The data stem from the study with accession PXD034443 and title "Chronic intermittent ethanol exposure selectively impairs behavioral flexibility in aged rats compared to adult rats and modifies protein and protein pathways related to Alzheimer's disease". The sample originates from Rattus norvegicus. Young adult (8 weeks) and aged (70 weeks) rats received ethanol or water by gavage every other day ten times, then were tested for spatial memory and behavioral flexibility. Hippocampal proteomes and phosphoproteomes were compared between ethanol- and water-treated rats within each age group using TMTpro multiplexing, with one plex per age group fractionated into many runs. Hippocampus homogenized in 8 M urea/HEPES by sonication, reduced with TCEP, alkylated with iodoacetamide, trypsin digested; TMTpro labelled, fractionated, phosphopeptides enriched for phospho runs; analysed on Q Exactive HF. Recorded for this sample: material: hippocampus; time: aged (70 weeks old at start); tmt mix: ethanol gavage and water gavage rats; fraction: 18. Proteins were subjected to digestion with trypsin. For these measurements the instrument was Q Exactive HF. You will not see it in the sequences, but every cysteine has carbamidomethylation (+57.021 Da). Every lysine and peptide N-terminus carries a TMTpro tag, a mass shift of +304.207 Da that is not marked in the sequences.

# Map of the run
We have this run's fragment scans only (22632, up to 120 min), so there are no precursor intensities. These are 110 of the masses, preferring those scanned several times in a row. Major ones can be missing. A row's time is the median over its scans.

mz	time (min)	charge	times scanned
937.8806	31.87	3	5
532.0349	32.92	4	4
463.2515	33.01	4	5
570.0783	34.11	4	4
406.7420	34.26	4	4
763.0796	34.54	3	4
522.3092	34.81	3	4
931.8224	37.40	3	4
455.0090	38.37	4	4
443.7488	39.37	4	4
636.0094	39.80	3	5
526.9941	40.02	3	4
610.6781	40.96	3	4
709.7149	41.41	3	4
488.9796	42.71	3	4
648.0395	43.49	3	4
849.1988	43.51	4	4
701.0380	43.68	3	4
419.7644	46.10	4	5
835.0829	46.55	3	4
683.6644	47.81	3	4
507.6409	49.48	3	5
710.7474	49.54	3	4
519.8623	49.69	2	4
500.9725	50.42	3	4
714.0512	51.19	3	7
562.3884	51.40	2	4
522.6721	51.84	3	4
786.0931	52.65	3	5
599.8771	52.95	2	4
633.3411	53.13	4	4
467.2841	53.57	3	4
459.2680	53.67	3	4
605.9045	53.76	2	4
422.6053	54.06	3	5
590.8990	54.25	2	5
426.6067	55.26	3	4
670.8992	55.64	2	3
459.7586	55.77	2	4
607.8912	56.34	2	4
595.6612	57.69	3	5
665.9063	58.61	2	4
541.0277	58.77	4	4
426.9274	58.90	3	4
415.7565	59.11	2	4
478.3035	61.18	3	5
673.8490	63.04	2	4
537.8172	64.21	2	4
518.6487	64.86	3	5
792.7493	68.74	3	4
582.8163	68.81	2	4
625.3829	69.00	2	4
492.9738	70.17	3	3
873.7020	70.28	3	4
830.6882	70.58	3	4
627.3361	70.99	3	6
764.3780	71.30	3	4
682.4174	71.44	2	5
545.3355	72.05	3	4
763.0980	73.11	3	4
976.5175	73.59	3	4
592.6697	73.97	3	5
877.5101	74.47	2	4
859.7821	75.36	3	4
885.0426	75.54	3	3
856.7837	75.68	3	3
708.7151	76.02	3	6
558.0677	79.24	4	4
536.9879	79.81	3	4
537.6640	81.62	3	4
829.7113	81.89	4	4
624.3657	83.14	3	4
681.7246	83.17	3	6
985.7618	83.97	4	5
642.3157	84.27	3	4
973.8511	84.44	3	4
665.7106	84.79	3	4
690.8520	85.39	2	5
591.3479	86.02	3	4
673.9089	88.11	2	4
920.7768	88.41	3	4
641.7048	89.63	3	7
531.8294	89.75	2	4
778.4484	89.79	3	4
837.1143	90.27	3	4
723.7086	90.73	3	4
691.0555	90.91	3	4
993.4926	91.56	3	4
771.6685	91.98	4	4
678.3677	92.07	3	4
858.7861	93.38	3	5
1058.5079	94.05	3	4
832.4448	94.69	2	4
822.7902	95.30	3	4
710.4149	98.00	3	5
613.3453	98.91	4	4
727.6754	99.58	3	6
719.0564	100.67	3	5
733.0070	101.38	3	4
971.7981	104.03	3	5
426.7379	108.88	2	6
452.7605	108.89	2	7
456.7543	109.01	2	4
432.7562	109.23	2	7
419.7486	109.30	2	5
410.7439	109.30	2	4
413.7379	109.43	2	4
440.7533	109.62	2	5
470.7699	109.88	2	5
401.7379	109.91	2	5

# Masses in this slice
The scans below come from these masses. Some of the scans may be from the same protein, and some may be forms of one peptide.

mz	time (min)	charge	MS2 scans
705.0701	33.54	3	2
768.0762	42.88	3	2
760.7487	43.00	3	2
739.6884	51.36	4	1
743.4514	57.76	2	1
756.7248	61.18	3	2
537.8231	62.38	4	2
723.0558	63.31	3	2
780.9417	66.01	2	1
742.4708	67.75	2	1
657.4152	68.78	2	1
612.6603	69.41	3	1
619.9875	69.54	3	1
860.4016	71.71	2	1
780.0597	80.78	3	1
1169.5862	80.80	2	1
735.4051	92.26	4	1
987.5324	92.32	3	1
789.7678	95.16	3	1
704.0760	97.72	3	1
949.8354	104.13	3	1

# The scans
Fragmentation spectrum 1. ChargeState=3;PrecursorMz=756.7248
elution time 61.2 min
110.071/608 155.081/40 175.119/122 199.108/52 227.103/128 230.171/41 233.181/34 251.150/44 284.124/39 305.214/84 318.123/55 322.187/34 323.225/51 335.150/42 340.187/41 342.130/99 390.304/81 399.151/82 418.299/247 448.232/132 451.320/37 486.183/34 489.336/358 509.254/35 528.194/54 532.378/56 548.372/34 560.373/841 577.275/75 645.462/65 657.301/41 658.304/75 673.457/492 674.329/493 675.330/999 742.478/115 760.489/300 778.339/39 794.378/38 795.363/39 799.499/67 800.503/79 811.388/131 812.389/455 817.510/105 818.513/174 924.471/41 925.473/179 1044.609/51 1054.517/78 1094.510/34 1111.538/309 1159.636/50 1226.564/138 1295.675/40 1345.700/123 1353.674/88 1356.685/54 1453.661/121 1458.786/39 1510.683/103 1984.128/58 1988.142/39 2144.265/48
Suggested sequence: LAAISGPEDGEIHPEICR
Posterior probability: 99%
Protein: Regulator of G-protein signaling 7-binding protein (Rgs7bp, Q5FVH8)
Annotated peaks:
- 110.07: Imm-H
- 155.08: internal GP
- 175.12: y1
- 199.11: internal PE-CO
- 227.10: internal PE
- 251.15: internal IH
- 284.12: internal GPE
- 305.21: intact tag
- 318.12: y2-NH3
- 335.15: y2
- 340.19: internal PEI
- 342.13: internal PED
- 390.30: a1
- 399.15: internal GPED
- 418.30: b1
- 448.23: y3
- 489.34: b2
- 528.19: internal PEDGE
- 532.38: a3
- 560.37: b3
- 577.28: y4
- 645.46: a4
- 657.30: y5-NH3
- 673.46: b4
- 674.33: y5
- 742.48: b5-H2O
- 760.49: b5
- 799.50: b6-H2O
- 811.39: y6
- 817.51: b6
- 924.47: y7

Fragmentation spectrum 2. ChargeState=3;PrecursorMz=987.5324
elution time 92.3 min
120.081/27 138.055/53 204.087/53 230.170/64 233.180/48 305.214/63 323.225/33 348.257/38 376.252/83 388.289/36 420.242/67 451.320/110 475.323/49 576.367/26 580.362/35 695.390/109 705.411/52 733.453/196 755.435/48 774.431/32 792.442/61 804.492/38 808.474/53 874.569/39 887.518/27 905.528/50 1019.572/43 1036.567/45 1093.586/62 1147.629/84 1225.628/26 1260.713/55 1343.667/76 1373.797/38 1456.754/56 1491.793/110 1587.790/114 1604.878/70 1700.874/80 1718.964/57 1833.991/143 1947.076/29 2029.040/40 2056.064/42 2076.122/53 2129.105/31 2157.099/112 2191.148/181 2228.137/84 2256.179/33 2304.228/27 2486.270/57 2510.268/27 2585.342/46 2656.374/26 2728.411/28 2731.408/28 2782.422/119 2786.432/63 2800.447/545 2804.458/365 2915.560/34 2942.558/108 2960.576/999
Suggested sequence: none found

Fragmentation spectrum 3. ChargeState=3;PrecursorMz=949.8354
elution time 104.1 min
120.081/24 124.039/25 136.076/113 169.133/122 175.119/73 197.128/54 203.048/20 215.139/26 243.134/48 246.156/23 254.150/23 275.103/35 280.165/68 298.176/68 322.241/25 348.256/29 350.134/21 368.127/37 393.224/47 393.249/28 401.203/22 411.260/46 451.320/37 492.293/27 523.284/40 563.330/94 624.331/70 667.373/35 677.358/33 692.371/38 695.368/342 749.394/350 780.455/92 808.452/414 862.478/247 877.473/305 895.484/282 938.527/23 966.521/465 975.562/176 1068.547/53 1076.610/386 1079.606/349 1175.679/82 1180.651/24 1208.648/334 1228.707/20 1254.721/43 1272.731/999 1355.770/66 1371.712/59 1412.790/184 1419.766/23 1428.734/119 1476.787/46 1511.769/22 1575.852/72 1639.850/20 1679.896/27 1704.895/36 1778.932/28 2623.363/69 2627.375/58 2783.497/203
Suggested sequence: W[+31.9898]TAISALEYGM[+15.9949]PVTLIGEAVFAR
Posterior probability: 90%
Protein: 6-phosphogluconate dehydrogenase, decarboxylating (Pgd, P85968)
Annotated peaks:
- 120.08: Imm-F
- 136.08: Imm-Y
- 169.13: internal PV-CO
- 175.12: y1
- 197.13: internal PV
- 215.14: internal TL
- 243.13: internal LE
- 246.16: y2
- 280.17: internal PVT-H2O
- 298.18: internal PVT
- 350.13: internal EYG
- 368.13: internal YGM[+15.9949]
- 393.22: y3
- 401.20: internal SALE
- 411.26: internal PVTL
- 492.29: y4
- 523.28: b1
- 563.33: y5
- 624.33: b2
- 667.37: a3
- 677.36: b3-H2O
- 692.37: y6
- 695.37: b3
- 749.39: y7
- 780.46: a4
- 808.45: b4
- 862.48: y8
- 877.47: b5-H2O
- 895.48: b5
- 938.53: a6
- 966.52: b6
- 975.56: y9
- 1068.55: y20-NH3^2+
- 1076.61: y10
- 1079.61: b7
- 1175.68: y11
- 1180.65: a8
- 1208.65: b8
- 1254.72: y12-H2O
- 1272.73: y12
- 1355.77: y13-CH4SO
- 1371.71: b9
- 1412.79: y14-CH4SO
- 1419.77: y13
- 1428.73: b10
- 1476.79: y14
- 1511.77: b11-CH4SO
- 1575.85: y15-CH4SO
- 1639.85: y15
- 1704.90: y16-CH4SO

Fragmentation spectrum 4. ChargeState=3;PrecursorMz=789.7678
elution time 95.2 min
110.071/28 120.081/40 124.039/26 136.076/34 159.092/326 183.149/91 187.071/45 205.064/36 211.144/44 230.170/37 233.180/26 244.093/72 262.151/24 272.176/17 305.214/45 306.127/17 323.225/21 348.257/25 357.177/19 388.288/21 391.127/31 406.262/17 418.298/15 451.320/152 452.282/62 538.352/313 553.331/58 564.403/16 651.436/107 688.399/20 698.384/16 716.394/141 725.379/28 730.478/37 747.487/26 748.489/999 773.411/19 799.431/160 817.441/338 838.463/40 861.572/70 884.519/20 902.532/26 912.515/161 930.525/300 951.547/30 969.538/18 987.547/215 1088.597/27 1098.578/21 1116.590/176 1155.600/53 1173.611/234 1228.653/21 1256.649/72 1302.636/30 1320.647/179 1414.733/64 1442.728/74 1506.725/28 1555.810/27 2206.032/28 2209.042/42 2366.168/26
Suggested sequence: FTYTLGEGM[+15.9949]WLPLSK
Posterior probability: 99%
Protein: RCG46046 (Astn1, A6ID38)
Annotated peaks:
- 120.08: Imm-F
- 136.08: Imm-Y
- 159.09: Imm-W
- 183.15: internal LP-CO
- 187.07: internal GE
- 205.06: internal GM[+15.9949]
- 211.14: internal LP
- 244.09: internal GEG
- 305.21: intact tag
- 357.18: internal LGEG
- 391.13: internal GEGM[+15.9949]
- 451.32: y1
- 452.28: b1
- 538.35: y2
- 553.33: b2
- 651.44: y3
- 688.40: a3
- 698.38: b3-H2O
- 716.39: b3
- 730.48: y4-H2O
- 748.49: y4
- 799.43: b4-H2O
- 817.44: b4
- 861.57: y5
- 902.53: a5
- 912.52: b5-H2O
- 930.53: b5
- 969.54: b6-H2O
- 987.55: b6
- 1088.60: a7
- 1098.58: b7-H2O
- 1116.59: b7
- 1155.60: b8-H2O
- 1173.61: b8
- 1256.65: b9-CH4SO
- 1302.64: b9-H2O
- 1320.65: b9
- 1442.73: b10-CH4SO
- 1506.73: b10
- 1555.81: b11-CH4SO

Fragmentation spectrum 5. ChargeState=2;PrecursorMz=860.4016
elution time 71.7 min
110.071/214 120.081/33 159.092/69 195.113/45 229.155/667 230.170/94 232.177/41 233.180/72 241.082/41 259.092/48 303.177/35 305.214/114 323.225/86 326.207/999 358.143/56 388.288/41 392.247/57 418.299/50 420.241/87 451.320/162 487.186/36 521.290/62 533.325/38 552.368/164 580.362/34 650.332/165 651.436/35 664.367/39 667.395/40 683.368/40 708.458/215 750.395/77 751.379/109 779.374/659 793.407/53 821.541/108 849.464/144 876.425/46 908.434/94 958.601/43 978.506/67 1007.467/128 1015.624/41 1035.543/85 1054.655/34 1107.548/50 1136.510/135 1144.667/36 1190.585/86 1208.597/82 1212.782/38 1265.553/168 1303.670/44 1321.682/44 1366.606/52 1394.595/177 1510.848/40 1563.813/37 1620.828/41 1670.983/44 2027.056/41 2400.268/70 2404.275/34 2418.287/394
Suggested sequence: SEEEPMEEEPPL
Posterior probability: 99%
Protein: Histone deacetylase 4 (Hdac4, Q99P99)
Annotated peaks:
- 195.11: internal PP
- 229.16: y2
- 241.08: internal EE-H2O
- 259.09: internal EE
- 305.21: intact tag
- 326.21: y3
- 358.14: internal EPM
- 392.25: b1
- 487.19: internal EEPM
- 521.29: b2
- 650.33: b3
- 751.38: a4
- 779.37: b4
- 876.43: b5
- 1007.47: b6
- 1136.51: b7
- 1265.55: b8
- 1366.61: a9
- 1394.60: b9

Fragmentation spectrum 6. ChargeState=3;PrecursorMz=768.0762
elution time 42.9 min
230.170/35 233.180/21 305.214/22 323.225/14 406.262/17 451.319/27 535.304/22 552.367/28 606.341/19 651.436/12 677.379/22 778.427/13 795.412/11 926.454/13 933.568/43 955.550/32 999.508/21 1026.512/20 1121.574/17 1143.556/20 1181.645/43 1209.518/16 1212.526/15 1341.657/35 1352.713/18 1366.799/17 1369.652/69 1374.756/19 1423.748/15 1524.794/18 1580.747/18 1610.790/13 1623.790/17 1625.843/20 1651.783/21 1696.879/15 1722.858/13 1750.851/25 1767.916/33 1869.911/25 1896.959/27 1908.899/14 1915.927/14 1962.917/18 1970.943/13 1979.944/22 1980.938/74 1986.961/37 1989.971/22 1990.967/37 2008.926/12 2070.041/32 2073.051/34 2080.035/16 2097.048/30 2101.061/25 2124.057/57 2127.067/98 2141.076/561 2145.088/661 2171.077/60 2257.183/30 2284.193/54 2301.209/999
Suggested sequence: TEAATTAGNPEPNAVTK + a sodium ion in place of a proton (+21.982 Da) (site open)
Posterior probability: 40%
Next best: something else (prob. 60%)
Protein: Microtubule-associated protein (Map4, A0A8I6ART8), if the peptide is right
Annotated peaks:
- 305.21: intact tag
- 406.26: b1
- 451.32: y1
- 535.30: b2
- 552.37: y2
- 606.34: b3
- 651.44: y3
- 677.38: b4
- 778.43: b5
- 933.57: y6
- 1121.57: b9
- 1181.65: y8
- 1341.66: a11
- 1352.71: y10
- 1369.65: b11
- 1423.75: y11
- 1524.79: y12
- 1580.75: b13
- 1623.79: a14
- 1625.84: y13
- 1651.78: b14
- 1696.88: y14
- 1722.86: a15
- 1750.85: b15
- 1767.92: y15
- 1896.96: y16

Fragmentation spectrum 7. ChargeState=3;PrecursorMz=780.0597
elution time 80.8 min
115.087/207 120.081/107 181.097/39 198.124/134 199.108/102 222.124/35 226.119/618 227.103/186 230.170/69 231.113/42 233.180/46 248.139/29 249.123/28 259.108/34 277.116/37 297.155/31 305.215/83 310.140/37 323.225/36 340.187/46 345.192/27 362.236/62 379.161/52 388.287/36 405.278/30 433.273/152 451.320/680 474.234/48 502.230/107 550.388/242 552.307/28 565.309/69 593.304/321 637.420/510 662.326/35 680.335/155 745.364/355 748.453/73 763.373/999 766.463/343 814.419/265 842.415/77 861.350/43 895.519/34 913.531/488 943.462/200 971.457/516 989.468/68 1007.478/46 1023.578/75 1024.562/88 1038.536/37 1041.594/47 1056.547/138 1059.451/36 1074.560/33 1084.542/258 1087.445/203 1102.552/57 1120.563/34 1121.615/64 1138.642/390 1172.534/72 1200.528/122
Suggested sequence: GACST[+79.9663]PELPQFESVK
Posterior probability: 98%
Protein: Band 4.1-like protein 1 (Epb41l1, Q9WTP0)
Annotated peaks:
- 120.08: Imm-F
- 198.12: internal PQ-CO
- 199.11: internal PE-CO
- 226.12: internal PQ
- 227.10: internal PE
- 249.12: internal FE-CO
- 259.11: internal FE-H2O
- 277.12: internal FE
- 305.22: intact tag
- 340.19: internal PEL
- 362.24: b1
- 405.28: a2
- 433.27: b2
- 451.32: y1
- 502.23: internal PQFE
- 550.39: y2
- 565.31: a3
- 593.30: b3
- 637.42: y3
- 662.33: b4-H2O
- 680.34: b4
- 748.45: y4-H2O
- 763.37: b5-H3PO4
- 766.46: y4
- 861.35: b5
- 895.52: y5-H2O
- 913.53: y5
- 989.47: b7-H3PO4
- 1023.58: y6-H2O
- 1024.56: y6-NH3
- 1041.59: y6
- 1059.45: a7
- 1087.45: b7
- 1102.55: b8-H3PO4
- 1121.62: y7-NH3
- 1138.64: y7
- 1172.53: a8
- 1200.53: b8

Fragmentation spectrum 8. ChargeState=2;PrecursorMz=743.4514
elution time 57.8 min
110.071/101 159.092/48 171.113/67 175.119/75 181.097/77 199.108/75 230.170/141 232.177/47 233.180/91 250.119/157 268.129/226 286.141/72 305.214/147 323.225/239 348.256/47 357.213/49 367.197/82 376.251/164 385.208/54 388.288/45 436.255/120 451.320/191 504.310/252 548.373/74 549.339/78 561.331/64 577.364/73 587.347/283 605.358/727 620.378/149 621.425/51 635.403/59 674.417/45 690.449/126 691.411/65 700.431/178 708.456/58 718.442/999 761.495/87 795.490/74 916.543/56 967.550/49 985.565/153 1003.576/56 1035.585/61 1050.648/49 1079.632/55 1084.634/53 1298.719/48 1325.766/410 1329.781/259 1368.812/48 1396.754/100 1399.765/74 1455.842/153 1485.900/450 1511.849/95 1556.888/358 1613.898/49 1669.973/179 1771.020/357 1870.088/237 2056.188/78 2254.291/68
Suggested sequence: MLAASSGIK
Posterior probability: 90%
Protein: Serine/threonine-protein kinase TBK1 (Tbk1, D4A7D3)
Annotated peaks:
- 305.21: intact tag
- 436.26: b1
- 451.32: y1
- 549.34: b2
- 620.38: b3
- 621.43: y3
- 690.45: y4-H2O
- 691.41: b4
- 708.46: y4
- 795.49: y5
- 1035.59: b8
- 1050.65: y8
- 1485.90: precursor

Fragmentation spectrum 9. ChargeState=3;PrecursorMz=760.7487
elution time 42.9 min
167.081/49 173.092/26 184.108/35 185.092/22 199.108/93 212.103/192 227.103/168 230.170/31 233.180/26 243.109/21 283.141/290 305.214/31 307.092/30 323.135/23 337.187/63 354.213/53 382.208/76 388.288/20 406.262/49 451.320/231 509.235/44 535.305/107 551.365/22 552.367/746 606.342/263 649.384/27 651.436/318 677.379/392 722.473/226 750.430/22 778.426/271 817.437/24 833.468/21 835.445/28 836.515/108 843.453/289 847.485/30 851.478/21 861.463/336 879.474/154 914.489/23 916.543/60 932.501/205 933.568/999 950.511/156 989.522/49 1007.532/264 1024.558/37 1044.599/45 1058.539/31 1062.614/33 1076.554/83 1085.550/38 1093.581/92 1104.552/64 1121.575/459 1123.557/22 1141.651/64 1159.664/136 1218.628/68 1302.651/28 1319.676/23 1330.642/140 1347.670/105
Suggested sequence: TEAATTAGNPEPNAVTK
Posterior probability: 99%
Protein: Microtubule-associated protein (Map4, A0A8I6ART8)
Annotated peaks:
- 173.09: internal AT
- 184.11: internal NP-CO
- 199.11: internal PE-CO
- 212.10: internal NP
- 227.10: internal PE
- 243.11: internal AGN
- 283.14: internal PNA
- 305.21: intact tag
- 382.21: internal PNAV
- 406.26: b1
- 451.32: y1
- 509.24: internal PEPNA
- 535.31: b2
- 552.37: y2
- 606.34: b3
- 649.38: a4
- 651.44: y3
- 677.38: b4
- 722.47: y4
- 750.43: a5
- 778.43: b5
- 836.52: y5
- 851.48: a6
- 861.46: b6-H2O
- 879.47: b6
- 916.54: y6-NH3
- 932.50: b7-H2O
- 933.57: y6
- 950.51: b7
- 989.52: b8-H2O
- 1007.53: b8
- 1044.60: y7-H2O
- 1062.61: y7
- 1093.58: a9
- 1104.55: b9-NH3
- 1121.58: b9
- 1141.65: y8-H2O
- 1159.66: y8
- 1218.63: b10
- 1319.68: a11
- 1330.64: b11-NH3
- 1347.67: b11

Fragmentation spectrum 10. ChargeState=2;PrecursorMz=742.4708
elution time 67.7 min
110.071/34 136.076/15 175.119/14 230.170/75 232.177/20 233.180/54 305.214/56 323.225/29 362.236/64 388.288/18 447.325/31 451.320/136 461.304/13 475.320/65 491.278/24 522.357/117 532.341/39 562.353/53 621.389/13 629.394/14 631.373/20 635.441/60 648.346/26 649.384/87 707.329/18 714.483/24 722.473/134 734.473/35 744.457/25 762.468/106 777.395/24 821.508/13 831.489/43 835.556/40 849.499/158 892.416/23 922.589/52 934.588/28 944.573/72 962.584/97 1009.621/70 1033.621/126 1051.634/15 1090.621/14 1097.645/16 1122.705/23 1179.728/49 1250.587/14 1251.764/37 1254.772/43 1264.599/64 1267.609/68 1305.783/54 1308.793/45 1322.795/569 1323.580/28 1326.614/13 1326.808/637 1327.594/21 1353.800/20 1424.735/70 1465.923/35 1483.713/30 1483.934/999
Suggested sequence: GLSSLSLAK
Posterior probability: 99%
Protein: Rho guanine nucleotide exchange factor 2 (Arhgef2, Q5FVC2)
Annotated peaks:
- 305.21: intact tag
- 362.24: b1
- 447.33: a2
- 451.32: y1
- 475.32: b2
- 522.36: y2
- 562.35: b3
- 621.39: a4
- 631.37: b4-H2O
- 635.44: y3
- 649.38: b4
- 722.47: y4
- 734.47: a5
- 744.46: b5-H2O
- 762.47: b5
- 821.51: a6
- 831.49: b6-H2O
- 835.56: y5
- 849.50: b6
- 922.59: y6
- 934.59: a7
- 944.57: b7-H2O
- 962.58: b7
- 1009.62: y7
- 1033.62: b8
- 1122.71: y8
- 1483.93: precursor

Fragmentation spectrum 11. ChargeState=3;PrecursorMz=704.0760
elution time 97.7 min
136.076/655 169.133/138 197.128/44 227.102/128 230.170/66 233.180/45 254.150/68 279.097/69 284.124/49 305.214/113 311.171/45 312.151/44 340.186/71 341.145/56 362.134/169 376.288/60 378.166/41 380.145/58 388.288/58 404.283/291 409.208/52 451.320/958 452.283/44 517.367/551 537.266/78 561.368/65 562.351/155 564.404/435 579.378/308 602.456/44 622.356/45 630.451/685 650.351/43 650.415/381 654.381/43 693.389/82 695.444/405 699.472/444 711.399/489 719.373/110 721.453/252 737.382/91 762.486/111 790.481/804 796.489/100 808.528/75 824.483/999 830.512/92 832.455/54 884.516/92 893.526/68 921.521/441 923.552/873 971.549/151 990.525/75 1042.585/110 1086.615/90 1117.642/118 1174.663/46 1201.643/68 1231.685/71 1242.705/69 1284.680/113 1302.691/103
Suggested sequence: FTTGLVYDTLMLK
Posterior probability: 99%
Protein: Histone deacetylase 4 (Hdac4, Q99P99)
Annotated peaks:
- 136.08: Imm-Y
- 279.10: internal YD
- 305.21: intact tag
- 362.13: internal YDT-H2O
- 378.17: internal VYD
- 380.15: internal YDT
- 451.32: y1
- 452.28: b1
- 564.40: y2
- 654.38: b3
- 693.39: b4-H2O
- 695.44: y3
- 711.40: b4
- 796.49: a5
- 808.53: y4
- 824.48: b5
- 923.55: b6
- 1086.62: b7
- 1201.64: b8
- 1284.68: b9-H2O
- 1302.69: b9

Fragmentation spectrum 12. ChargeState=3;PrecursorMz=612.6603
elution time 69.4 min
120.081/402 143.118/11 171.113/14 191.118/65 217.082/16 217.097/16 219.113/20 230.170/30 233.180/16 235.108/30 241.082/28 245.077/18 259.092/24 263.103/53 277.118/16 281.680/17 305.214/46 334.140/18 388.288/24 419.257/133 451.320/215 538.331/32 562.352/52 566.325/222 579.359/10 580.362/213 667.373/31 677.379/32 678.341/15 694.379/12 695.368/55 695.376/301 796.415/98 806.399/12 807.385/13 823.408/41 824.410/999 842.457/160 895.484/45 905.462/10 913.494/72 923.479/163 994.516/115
Suggested sequence: NFEEVAFDEK
Posterior probability: 99%
Protein: Protein disulfide-isomerase (P4hb, P04785)
Annotated peaks:
- 120.08: Imm-F
- 143.12: internal VA-CO
- 171.11: internal VA
- 191.12: internal AF-CO
- 217.08: internal DE-CO
- 219.11: internal AF
- 235.11: internal FD-CO
- 241.08: internal EE-H2O
- 245.08: internal DE
- 259.09: internal EE
- 263.10: internal FD
- 277.12: internal FE
- 281.68: y2-H2O^2+
- 305.21: intact tag
- 334.14: internal AFD
- 419.26: b1
- 451.32: y1
- 538.33: a2
- 562.35: y2-H2O
- 566.33: b2
- 580.36: y2
- 667.37: a3
- 677.38: y3-H2O
- 678.34: b3-NH3
- 695.37: b3
- 796.42: a4
- 806.40: b4-H2O
- 807.39: b4-NH3
- 824.41: b4
- 842.46: y4
- 895.48: y5-H2O
- 905.46: b5-H2O
- 913.49: y5
- 923.48: b5
- 994.52: b6

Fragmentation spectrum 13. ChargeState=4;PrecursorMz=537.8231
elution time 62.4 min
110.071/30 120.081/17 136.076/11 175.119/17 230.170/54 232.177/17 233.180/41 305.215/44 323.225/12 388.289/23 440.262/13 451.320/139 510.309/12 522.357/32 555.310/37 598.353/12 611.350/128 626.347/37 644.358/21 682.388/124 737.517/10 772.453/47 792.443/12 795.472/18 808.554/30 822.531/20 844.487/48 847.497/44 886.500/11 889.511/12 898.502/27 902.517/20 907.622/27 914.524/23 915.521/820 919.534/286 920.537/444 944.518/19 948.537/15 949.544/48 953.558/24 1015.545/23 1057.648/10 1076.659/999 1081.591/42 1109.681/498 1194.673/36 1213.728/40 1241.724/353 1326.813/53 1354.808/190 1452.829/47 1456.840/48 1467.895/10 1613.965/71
Suggested sequence: KAVSDMLIACK
Posterior probability: 99%
Protein: Talin 2 (Tln2, D3ZA84)
Annotated peaks:
- 305.22: intact tag
- 451.32: y1
- 611.35: y2
- 682.39: y3
- 737.52: b1
- 795.47: y4
- 808.55: b2
- 907.62: b3
- 1109.68: b5

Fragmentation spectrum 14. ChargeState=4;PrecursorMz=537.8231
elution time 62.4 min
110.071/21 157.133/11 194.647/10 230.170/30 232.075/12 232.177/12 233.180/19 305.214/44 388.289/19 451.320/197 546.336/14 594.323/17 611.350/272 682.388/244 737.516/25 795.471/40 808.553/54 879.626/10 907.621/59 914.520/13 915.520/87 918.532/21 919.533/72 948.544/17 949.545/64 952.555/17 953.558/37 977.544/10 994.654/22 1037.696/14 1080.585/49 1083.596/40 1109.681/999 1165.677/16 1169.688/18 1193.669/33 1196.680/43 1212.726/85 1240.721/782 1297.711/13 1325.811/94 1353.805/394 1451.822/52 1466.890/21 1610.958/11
The same precursor as scan 13 and at about the same time. Recurring here: that scan's b1, b2, b3, b5, y1, y2, y3 and y4.
Suggested sequence: KAVSDMLIACK
Posterior probability: 99%
Protein: Talin 2 (Tln2, D3ZA84)
Annotated peaks:
- 232.08: internal AC
- 305.21: intact tag
- 451.32: y1
- 546.34: b5-H2O^2+
- 594.32: y2-NH3
- 611.35: y2
- 682.39: y3
- 737.52: b1
- 795.47: y4
- 808.55: b2
- 879.63: a3
- 907.62: b3
- 994.65: b4
- 1109.68: b5
- 1212.73: a6
- 1240.72: b6
- 1325.81: a7
- 1353.81: b7
- 1466.89: b8

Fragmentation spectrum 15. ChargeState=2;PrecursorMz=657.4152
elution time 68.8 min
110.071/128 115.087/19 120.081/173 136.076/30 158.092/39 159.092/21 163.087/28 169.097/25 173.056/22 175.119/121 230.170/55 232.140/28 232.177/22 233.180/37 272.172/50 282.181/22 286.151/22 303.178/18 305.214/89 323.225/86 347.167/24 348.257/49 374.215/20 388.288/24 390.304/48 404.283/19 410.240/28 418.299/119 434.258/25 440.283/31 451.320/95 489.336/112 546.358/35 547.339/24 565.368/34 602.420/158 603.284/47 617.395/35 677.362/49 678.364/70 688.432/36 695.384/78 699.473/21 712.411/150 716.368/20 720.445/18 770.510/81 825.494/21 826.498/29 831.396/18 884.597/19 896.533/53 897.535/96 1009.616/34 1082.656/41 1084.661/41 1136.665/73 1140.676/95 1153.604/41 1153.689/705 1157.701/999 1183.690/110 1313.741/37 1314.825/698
Suggested sequence: LALPALQQR
Posterior probability: 99%
Protein: Histone deacetylase 4 (Hdac4, Q99P99)
Annotated peaks:
- 158.09: y1-NH3
- 175.12: y1
- 286.15: y2-NH3
- 303.18: y2
- 305.21: intact tag
- 390.30: a1
- 418.30: b1
- 489.34: b2
- 602.42: b3
- 695.38: y6-NH3
- 699.47: b4
- 712.41: y6
- 770.51: b5
- 825.49: y7
- 896.53: y8

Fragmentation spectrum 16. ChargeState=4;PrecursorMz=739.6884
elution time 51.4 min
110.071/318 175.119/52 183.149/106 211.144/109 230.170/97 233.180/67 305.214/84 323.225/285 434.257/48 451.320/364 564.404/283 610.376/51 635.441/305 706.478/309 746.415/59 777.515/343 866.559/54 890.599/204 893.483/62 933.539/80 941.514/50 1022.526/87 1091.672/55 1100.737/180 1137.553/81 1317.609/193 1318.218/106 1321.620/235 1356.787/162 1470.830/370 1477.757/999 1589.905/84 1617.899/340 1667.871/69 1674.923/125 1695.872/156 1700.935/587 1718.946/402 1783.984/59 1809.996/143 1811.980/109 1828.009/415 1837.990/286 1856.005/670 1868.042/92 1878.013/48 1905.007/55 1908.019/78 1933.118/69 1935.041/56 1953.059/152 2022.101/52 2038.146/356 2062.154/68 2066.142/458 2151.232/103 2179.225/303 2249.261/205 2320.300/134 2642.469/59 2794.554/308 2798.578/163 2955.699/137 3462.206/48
Suggested sequence: EKPQQHNFTHPLLAAALK
Posterior probability: 99%
Protein: Transducin beta-like protein 2 (Tbl2, A6J0E6)
Annotated peaks:
- 110.07: Imm-H
- 183.15: internal PL-CO
- 211.14: internal PL
- 305.21: intact tag
- 434.26: b1
- 451.32: y1
- 564.40: y2
- 635.44: y3
- 706.48: y4
- 777.52: y5
- 866.56: b2
- 890.60: y6
- 1091.67: b4
- 1100.74: y8
- 1356.79: b6
- 1470.83: b7
- 1589.91: a8
- 1617.90: b8
- 1700.94: b9-H2O
- 1718.95: b9
- 1828.01: a10
- 1837.99: b10-H2O
- 1856.01: b10
- 1935.04: b11-H2O
- 1953.06: b11
- 2038.15: a12
- 2066.14: b12
- 2151.23: a13
- 2179.23: b13

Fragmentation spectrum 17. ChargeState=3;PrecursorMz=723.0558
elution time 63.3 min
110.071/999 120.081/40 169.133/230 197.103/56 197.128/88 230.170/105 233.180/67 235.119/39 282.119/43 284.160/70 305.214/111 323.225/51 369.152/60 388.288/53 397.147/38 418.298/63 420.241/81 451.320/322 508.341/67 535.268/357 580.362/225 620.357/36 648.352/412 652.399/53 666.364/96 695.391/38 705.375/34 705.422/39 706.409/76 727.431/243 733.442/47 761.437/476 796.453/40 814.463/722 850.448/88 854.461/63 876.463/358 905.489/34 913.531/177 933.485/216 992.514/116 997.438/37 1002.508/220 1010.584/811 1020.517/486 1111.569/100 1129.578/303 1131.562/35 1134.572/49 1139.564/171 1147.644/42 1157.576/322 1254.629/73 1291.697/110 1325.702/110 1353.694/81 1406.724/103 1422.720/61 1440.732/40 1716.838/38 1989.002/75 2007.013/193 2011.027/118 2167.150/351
Suggested sequence: DDILN[+0.9840]GSHPVSFEK
Posterior probability: 99%
Protein: Talin 2 (Tln2, D3ZA84)
Annotated peaks:
- 110.07: Imm-H
- 120.08: Imm-F
- 169.13: internal PV-CO
- 197.13: internal PV
- 235.12: internal HP
- 282.12: internal GSH
- 284.16: internal PVS
- 305.21: intact tag
- 397.15: internal N[+0.9840]GSH
- 420.24: b1
- 451.32: y1
- 535.27: b2
- 580.36: y2
- 620.36: a3
- 648.35: b3
- 727.43: y3
- 733.44: a4
- 761.44: b4
- 796.45: y4-H2O
- 814.46: y4
- 876.46: b5
- 905.49: a6
- 913.53: y5
- 933.49: b6
- 1002.51: b7-H2O
- 1010.58: y6
- 1020.52: b7
- 1129.58: a8
- 1139.56: b8-H2O
- 1147.64: y7
- 1157.58: b8
- 1254.63: b9
- 1291.70: y9
- 1325.70: a10
- 1353.69: b10
- 1406.72: y10
- 1422.72: b11-H2O
- 1440.73: b11
- 1716.84: b13
- 2167.15: precursor

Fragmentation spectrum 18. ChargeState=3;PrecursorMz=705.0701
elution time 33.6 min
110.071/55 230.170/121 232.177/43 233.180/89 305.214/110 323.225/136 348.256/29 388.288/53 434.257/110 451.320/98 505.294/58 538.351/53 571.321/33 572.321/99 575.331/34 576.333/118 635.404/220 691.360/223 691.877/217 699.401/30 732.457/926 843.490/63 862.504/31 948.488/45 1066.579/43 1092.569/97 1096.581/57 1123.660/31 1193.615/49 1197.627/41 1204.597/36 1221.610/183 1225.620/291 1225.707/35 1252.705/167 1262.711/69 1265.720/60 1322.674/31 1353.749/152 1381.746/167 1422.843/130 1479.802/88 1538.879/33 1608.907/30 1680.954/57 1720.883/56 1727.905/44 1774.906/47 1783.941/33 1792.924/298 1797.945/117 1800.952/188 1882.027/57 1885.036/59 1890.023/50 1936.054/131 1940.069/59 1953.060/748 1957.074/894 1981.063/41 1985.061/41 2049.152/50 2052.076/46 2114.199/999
Suggested sequence: EAADKEEPPSK
Posterior probability: 99%
Protein: Cleavage and polyadenylation specificity factor subunit 1 (Cpsf1_predicted, A6HSB1)
Annotated peaks:
- 305.21: intact tag
- 434.26: b1
- 451.32: y1
- 505.29: b2
- 538.35: y2
- 576.33: b3
- 635.40: y3
- 691.36: b4
- 699.40: precursor-NH3^3+
- 732.46: y4
- 843.49: y5-H2O
- 1123.66: b5
- 1252.71: b6
- 1353.75: a7
- 1381.75: b7
- 1422.84: y7
- 1608.91: y9

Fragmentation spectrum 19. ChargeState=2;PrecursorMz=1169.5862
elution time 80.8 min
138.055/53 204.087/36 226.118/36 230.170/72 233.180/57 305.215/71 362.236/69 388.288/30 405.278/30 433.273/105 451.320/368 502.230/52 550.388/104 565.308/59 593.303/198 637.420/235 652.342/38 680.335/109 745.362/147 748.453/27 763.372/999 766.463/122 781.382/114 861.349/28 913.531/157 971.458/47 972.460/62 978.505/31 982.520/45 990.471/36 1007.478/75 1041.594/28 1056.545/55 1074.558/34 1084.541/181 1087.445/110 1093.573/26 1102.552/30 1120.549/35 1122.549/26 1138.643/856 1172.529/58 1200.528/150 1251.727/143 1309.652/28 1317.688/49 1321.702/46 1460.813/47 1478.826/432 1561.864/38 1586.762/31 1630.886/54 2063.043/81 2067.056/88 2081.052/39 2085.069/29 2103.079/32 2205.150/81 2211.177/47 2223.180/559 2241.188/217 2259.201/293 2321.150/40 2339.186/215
The same neutral mass as scan 7, in a different charge state and at about the same time. Recurring here: scan 7's b8, y1, y2, y3, y4, y5, y6 and y7.
Suggested sequence: GACST[+79.9663]PELPQFESVK
Posterior probability: 95%
Protein: Band 4.1-like protein 1 (Epb41l1, Q9WTP0)
Annotated peaks:
- 226.12: internal PQ
- 305.22: intact tag
- 362.24: b1
- 405.28: a2
- 433.27: b2
- 451.32: y1
- 502.23: internal PQFE
- 550.39: y2
- 565.31: a3
- 593.30: b3
- 637.42: y3
- 652.34: a4
- 680.34: b4
- 748.45: y4-H2O
- 763.37: b5-H3PO4
- 766.46: y4
- 861.35: b5
- 913.53: y5
- 1041.59: y6
- 1087.45: b7
- 1102.55: b8-H3PO4
- 1138.64: y7
- 1172.53: a8
- 1200.53: b8
- 1251.73: y8

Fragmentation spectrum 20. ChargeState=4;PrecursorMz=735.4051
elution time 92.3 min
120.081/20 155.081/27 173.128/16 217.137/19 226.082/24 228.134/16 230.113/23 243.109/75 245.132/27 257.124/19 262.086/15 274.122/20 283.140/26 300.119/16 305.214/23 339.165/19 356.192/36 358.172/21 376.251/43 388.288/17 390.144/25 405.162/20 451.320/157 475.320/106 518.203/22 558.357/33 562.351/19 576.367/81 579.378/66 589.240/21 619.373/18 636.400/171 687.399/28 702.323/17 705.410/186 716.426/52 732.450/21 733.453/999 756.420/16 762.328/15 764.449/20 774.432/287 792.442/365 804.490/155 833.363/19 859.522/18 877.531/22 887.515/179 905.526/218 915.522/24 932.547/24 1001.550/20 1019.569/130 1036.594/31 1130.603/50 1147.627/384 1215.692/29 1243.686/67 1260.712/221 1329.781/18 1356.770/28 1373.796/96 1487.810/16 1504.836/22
Suggested sequence: AVTESINQLIMLCTQQAPGQK
Posterior probability: 99%
Protein: Talin 2 (Tln2, D3ZA84)
Annotated peaks:
- 155.08: internal PG
- 217.14: internal IM-CO
- 228.13: internal IN
- 230.11: internal TQ
- 243.11: internal NQ
- 245.13: internal IM
- 257.12: internal QQ
- 262.09: internal CT
- 274.12: internal LC
- 283.14: internal PGQ
- 305.21: intact tag
- 356.19: internal INQ
- 358.17: internal TQQ
- 376.25: b1
- 390.14: internal CTQ
- 405.16: internal MLC
- 451.32: y1
- 475.32: b2
- 518.20: internal CTQQ
- 558.36: b3-H2O
- 562.35: y2-NH3
- 576.37: b3
- 579.38: y2
- 619.37: y3-NH3
- 636.40: y3
- 687.40: b4-H2O
- 705.41: b4
- 716.43: y4-NH3
- 733.45: y4
- 764.45: a5
- 774.43: b5-H2O
- 792.44: b5
- 804.49: y5
- 877.53: a6
- 887.52: b6-H2O
- 905.53: b6
- 915.52: y6-NH3
- 932.55: y6
- 1001.55: b7-H2O
- 1019.57: b7
- 1130.60: b8-NH3
- 1147.63: b8
- 1243.69: b9-NH3
- 1260.71: b9
- 1356.77: b10-NH3
- 1373.80: b10
- 1487.81: b11-NH3
- 1504.84: b11

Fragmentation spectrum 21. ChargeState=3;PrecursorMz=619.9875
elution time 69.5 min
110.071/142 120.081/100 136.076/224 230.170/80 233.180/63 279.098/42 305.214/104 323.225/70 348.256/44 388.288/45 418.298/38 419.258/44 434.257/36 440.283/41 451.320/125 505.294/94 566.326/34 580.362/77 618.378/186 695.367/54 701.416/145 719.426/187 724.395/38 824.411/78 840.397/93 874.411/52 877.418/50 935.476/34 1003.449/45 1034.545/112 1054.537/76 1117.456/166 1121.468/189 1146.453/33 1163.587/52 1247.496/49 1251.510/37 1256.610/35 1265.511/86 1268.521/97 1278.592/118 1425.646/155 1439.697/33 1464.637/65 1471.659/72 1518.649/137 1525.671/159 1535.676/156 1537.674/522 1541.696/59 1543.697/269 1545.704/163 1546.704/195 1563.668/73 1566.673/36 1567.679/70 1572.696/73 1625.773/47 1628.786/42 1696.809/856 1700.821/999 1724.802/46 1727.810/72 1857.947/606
Suggested sequence: NFEEVAFDEK with a sodium ion in place of a proton (+21.982 Da) (unlocalised)
Posterior probability: 40%
Next best: something else (prob. 60%)
Protein: Protein disulfide-isomerase (P4hb, P04785), if the peptide is right
Annotated peaks:
- 120.08: Imm-F
- 305.21: intact tag
- 419.26: b1
- 451.32: y1
- 566.33: b2
- 580.36: y2
- 695.37: b3
- 824.41: b4
- 935.48: y5
- 1034.55: y6
- 1163.59: y7
- 1278.59: b8
- 1439.70: y9
- 1857.95: precursor

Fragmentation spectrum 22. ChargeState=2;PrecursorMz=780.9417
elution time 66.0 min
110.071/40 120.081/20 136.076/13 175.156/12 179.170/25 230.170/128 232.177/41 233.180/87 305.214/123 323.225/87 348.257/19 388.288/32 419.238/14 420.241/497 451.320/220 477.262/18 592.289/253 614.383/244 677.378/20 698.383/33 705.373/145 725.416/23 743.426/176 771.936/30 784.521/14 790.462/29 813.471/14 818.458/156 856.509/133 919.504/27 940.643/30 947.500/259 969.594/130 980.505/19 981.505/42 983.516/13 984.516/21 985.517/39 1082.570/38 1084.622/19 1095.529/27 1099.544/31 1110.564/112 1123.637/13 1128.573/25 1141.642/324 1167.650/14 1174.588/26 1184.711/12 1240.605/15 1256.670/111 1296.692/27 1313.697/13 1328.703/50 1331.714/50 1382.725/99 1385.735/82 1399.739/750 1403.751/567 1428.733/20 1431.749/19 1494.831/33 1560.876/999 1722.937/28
Suggested sequence: N[+0.9840]GDILEYK
Posterior probability: 99%
Protein: Talin 2 (Tln2, D3ZA84)
Annotated peaks:
- 136.08: Imm-Y
- 305.21: intact tag
- 420.24: b1
- 451.32: y1
- 477.26: b2
- 592.29: b3
- 614.38: y2
- 677.38: a4
- 705.37: b4
- 725.42: y3-H2O
- 743.43: y3
- 771.94: precursor-H2O^2+
- 790.46: a5
- 818.46: b5
- 856.51: y4
- 919.50: a6
- 947.50: b6
- 969.59: y5
- 1082.57: a7
- 1084.62: y6
- 1110.56: b7
- 1123.64: y7-H2O
- 1141.64: y7
- 1560.88: precursor

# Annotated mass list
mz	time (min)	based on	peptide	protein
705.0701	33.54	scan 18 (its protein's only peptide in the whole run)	EAADKEEPPSK	Cleavage and polyadenylation specificity factor subunit 1 (A6HSB1) (rests on one peptide)
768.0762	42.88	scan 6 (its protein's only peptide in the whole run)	TEAATTAGNPEPNAVTK + a sodium ion in place of a proton (+21.982 Da) (site open) (only a guess)	Map4, if the peptide is right (rests on one peptide)
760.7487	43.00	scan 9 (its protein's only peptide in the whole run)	TEAATTAGNPEPNAVTK	Map4 (rests on one peptide)
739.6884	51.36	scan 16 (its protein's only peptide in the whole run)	EKPQQHNFTHPLLAAALK	Tbl2 (rests on one peptide)
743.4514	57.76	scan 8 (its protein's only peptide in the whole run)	MLAASSGIK	Tbk1 (rests on one peptide)
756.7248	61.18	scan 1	LAAISGPEDGEIHPEICR	Rgs7bp
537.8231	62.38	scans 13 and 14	KAVSDMLIACK	Tln2
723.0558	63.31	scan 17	DDILN[+0.9840]GSHPVSFEK	Tln2
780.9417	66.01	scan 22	N[+0.9840]GDILEYK	Tln2
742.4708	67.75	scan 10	GLSSLSLAK	Arhgef2
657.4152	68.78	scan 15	LALPALQQR	Hdac4
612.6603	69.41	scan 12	NFEEVAFDEK	P4hb
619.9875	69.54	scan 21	NFEEVAFDEK, carrying a sodium ion in place of a proton (+21.982 Da) at an undetermined site (only a guess)	P4hb, if the peptide is right
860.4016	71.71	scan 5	SEEEPMEEEPPL	Hdac4
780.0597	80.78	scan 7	GACST[+79.9663]PELPQFESVK	Epb41l1
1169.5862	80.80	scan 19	GACST[+79.9663]PELPQFESVK	Epb41l1
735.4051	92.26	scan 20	AVTESINQLIMLCTQQAPGQK	Tln2
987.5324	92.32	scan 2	unknown	-
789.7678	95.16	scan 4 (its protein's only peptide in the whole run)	FTYTLGEGM[+15.9949]WLPLSK	Astn1 (rests on one peptide)
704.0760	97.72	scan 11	FTTGLVYDTLMLK	Hdac4
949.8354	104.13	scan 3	W[+31.9898]TAISALEYGM[+15.9949]PVTLIGEAVFAR	Pgd

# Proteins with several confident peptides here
- Scans 5, 11 and 15: 3 peptides of Histone deacetylase 4 (Hdac4, Q99P99). These scans cover residues 375-383, 650-662 and 1066-1077 of its 1077 residues.
- Scans 13, 14, 17, 20 and 22: 4 peptides of Talin 2 (Tln2, D3ZA84). These scans cover residues 79-86, 225-238, 1345-1365 and 2213-2223 of its 2559 residues.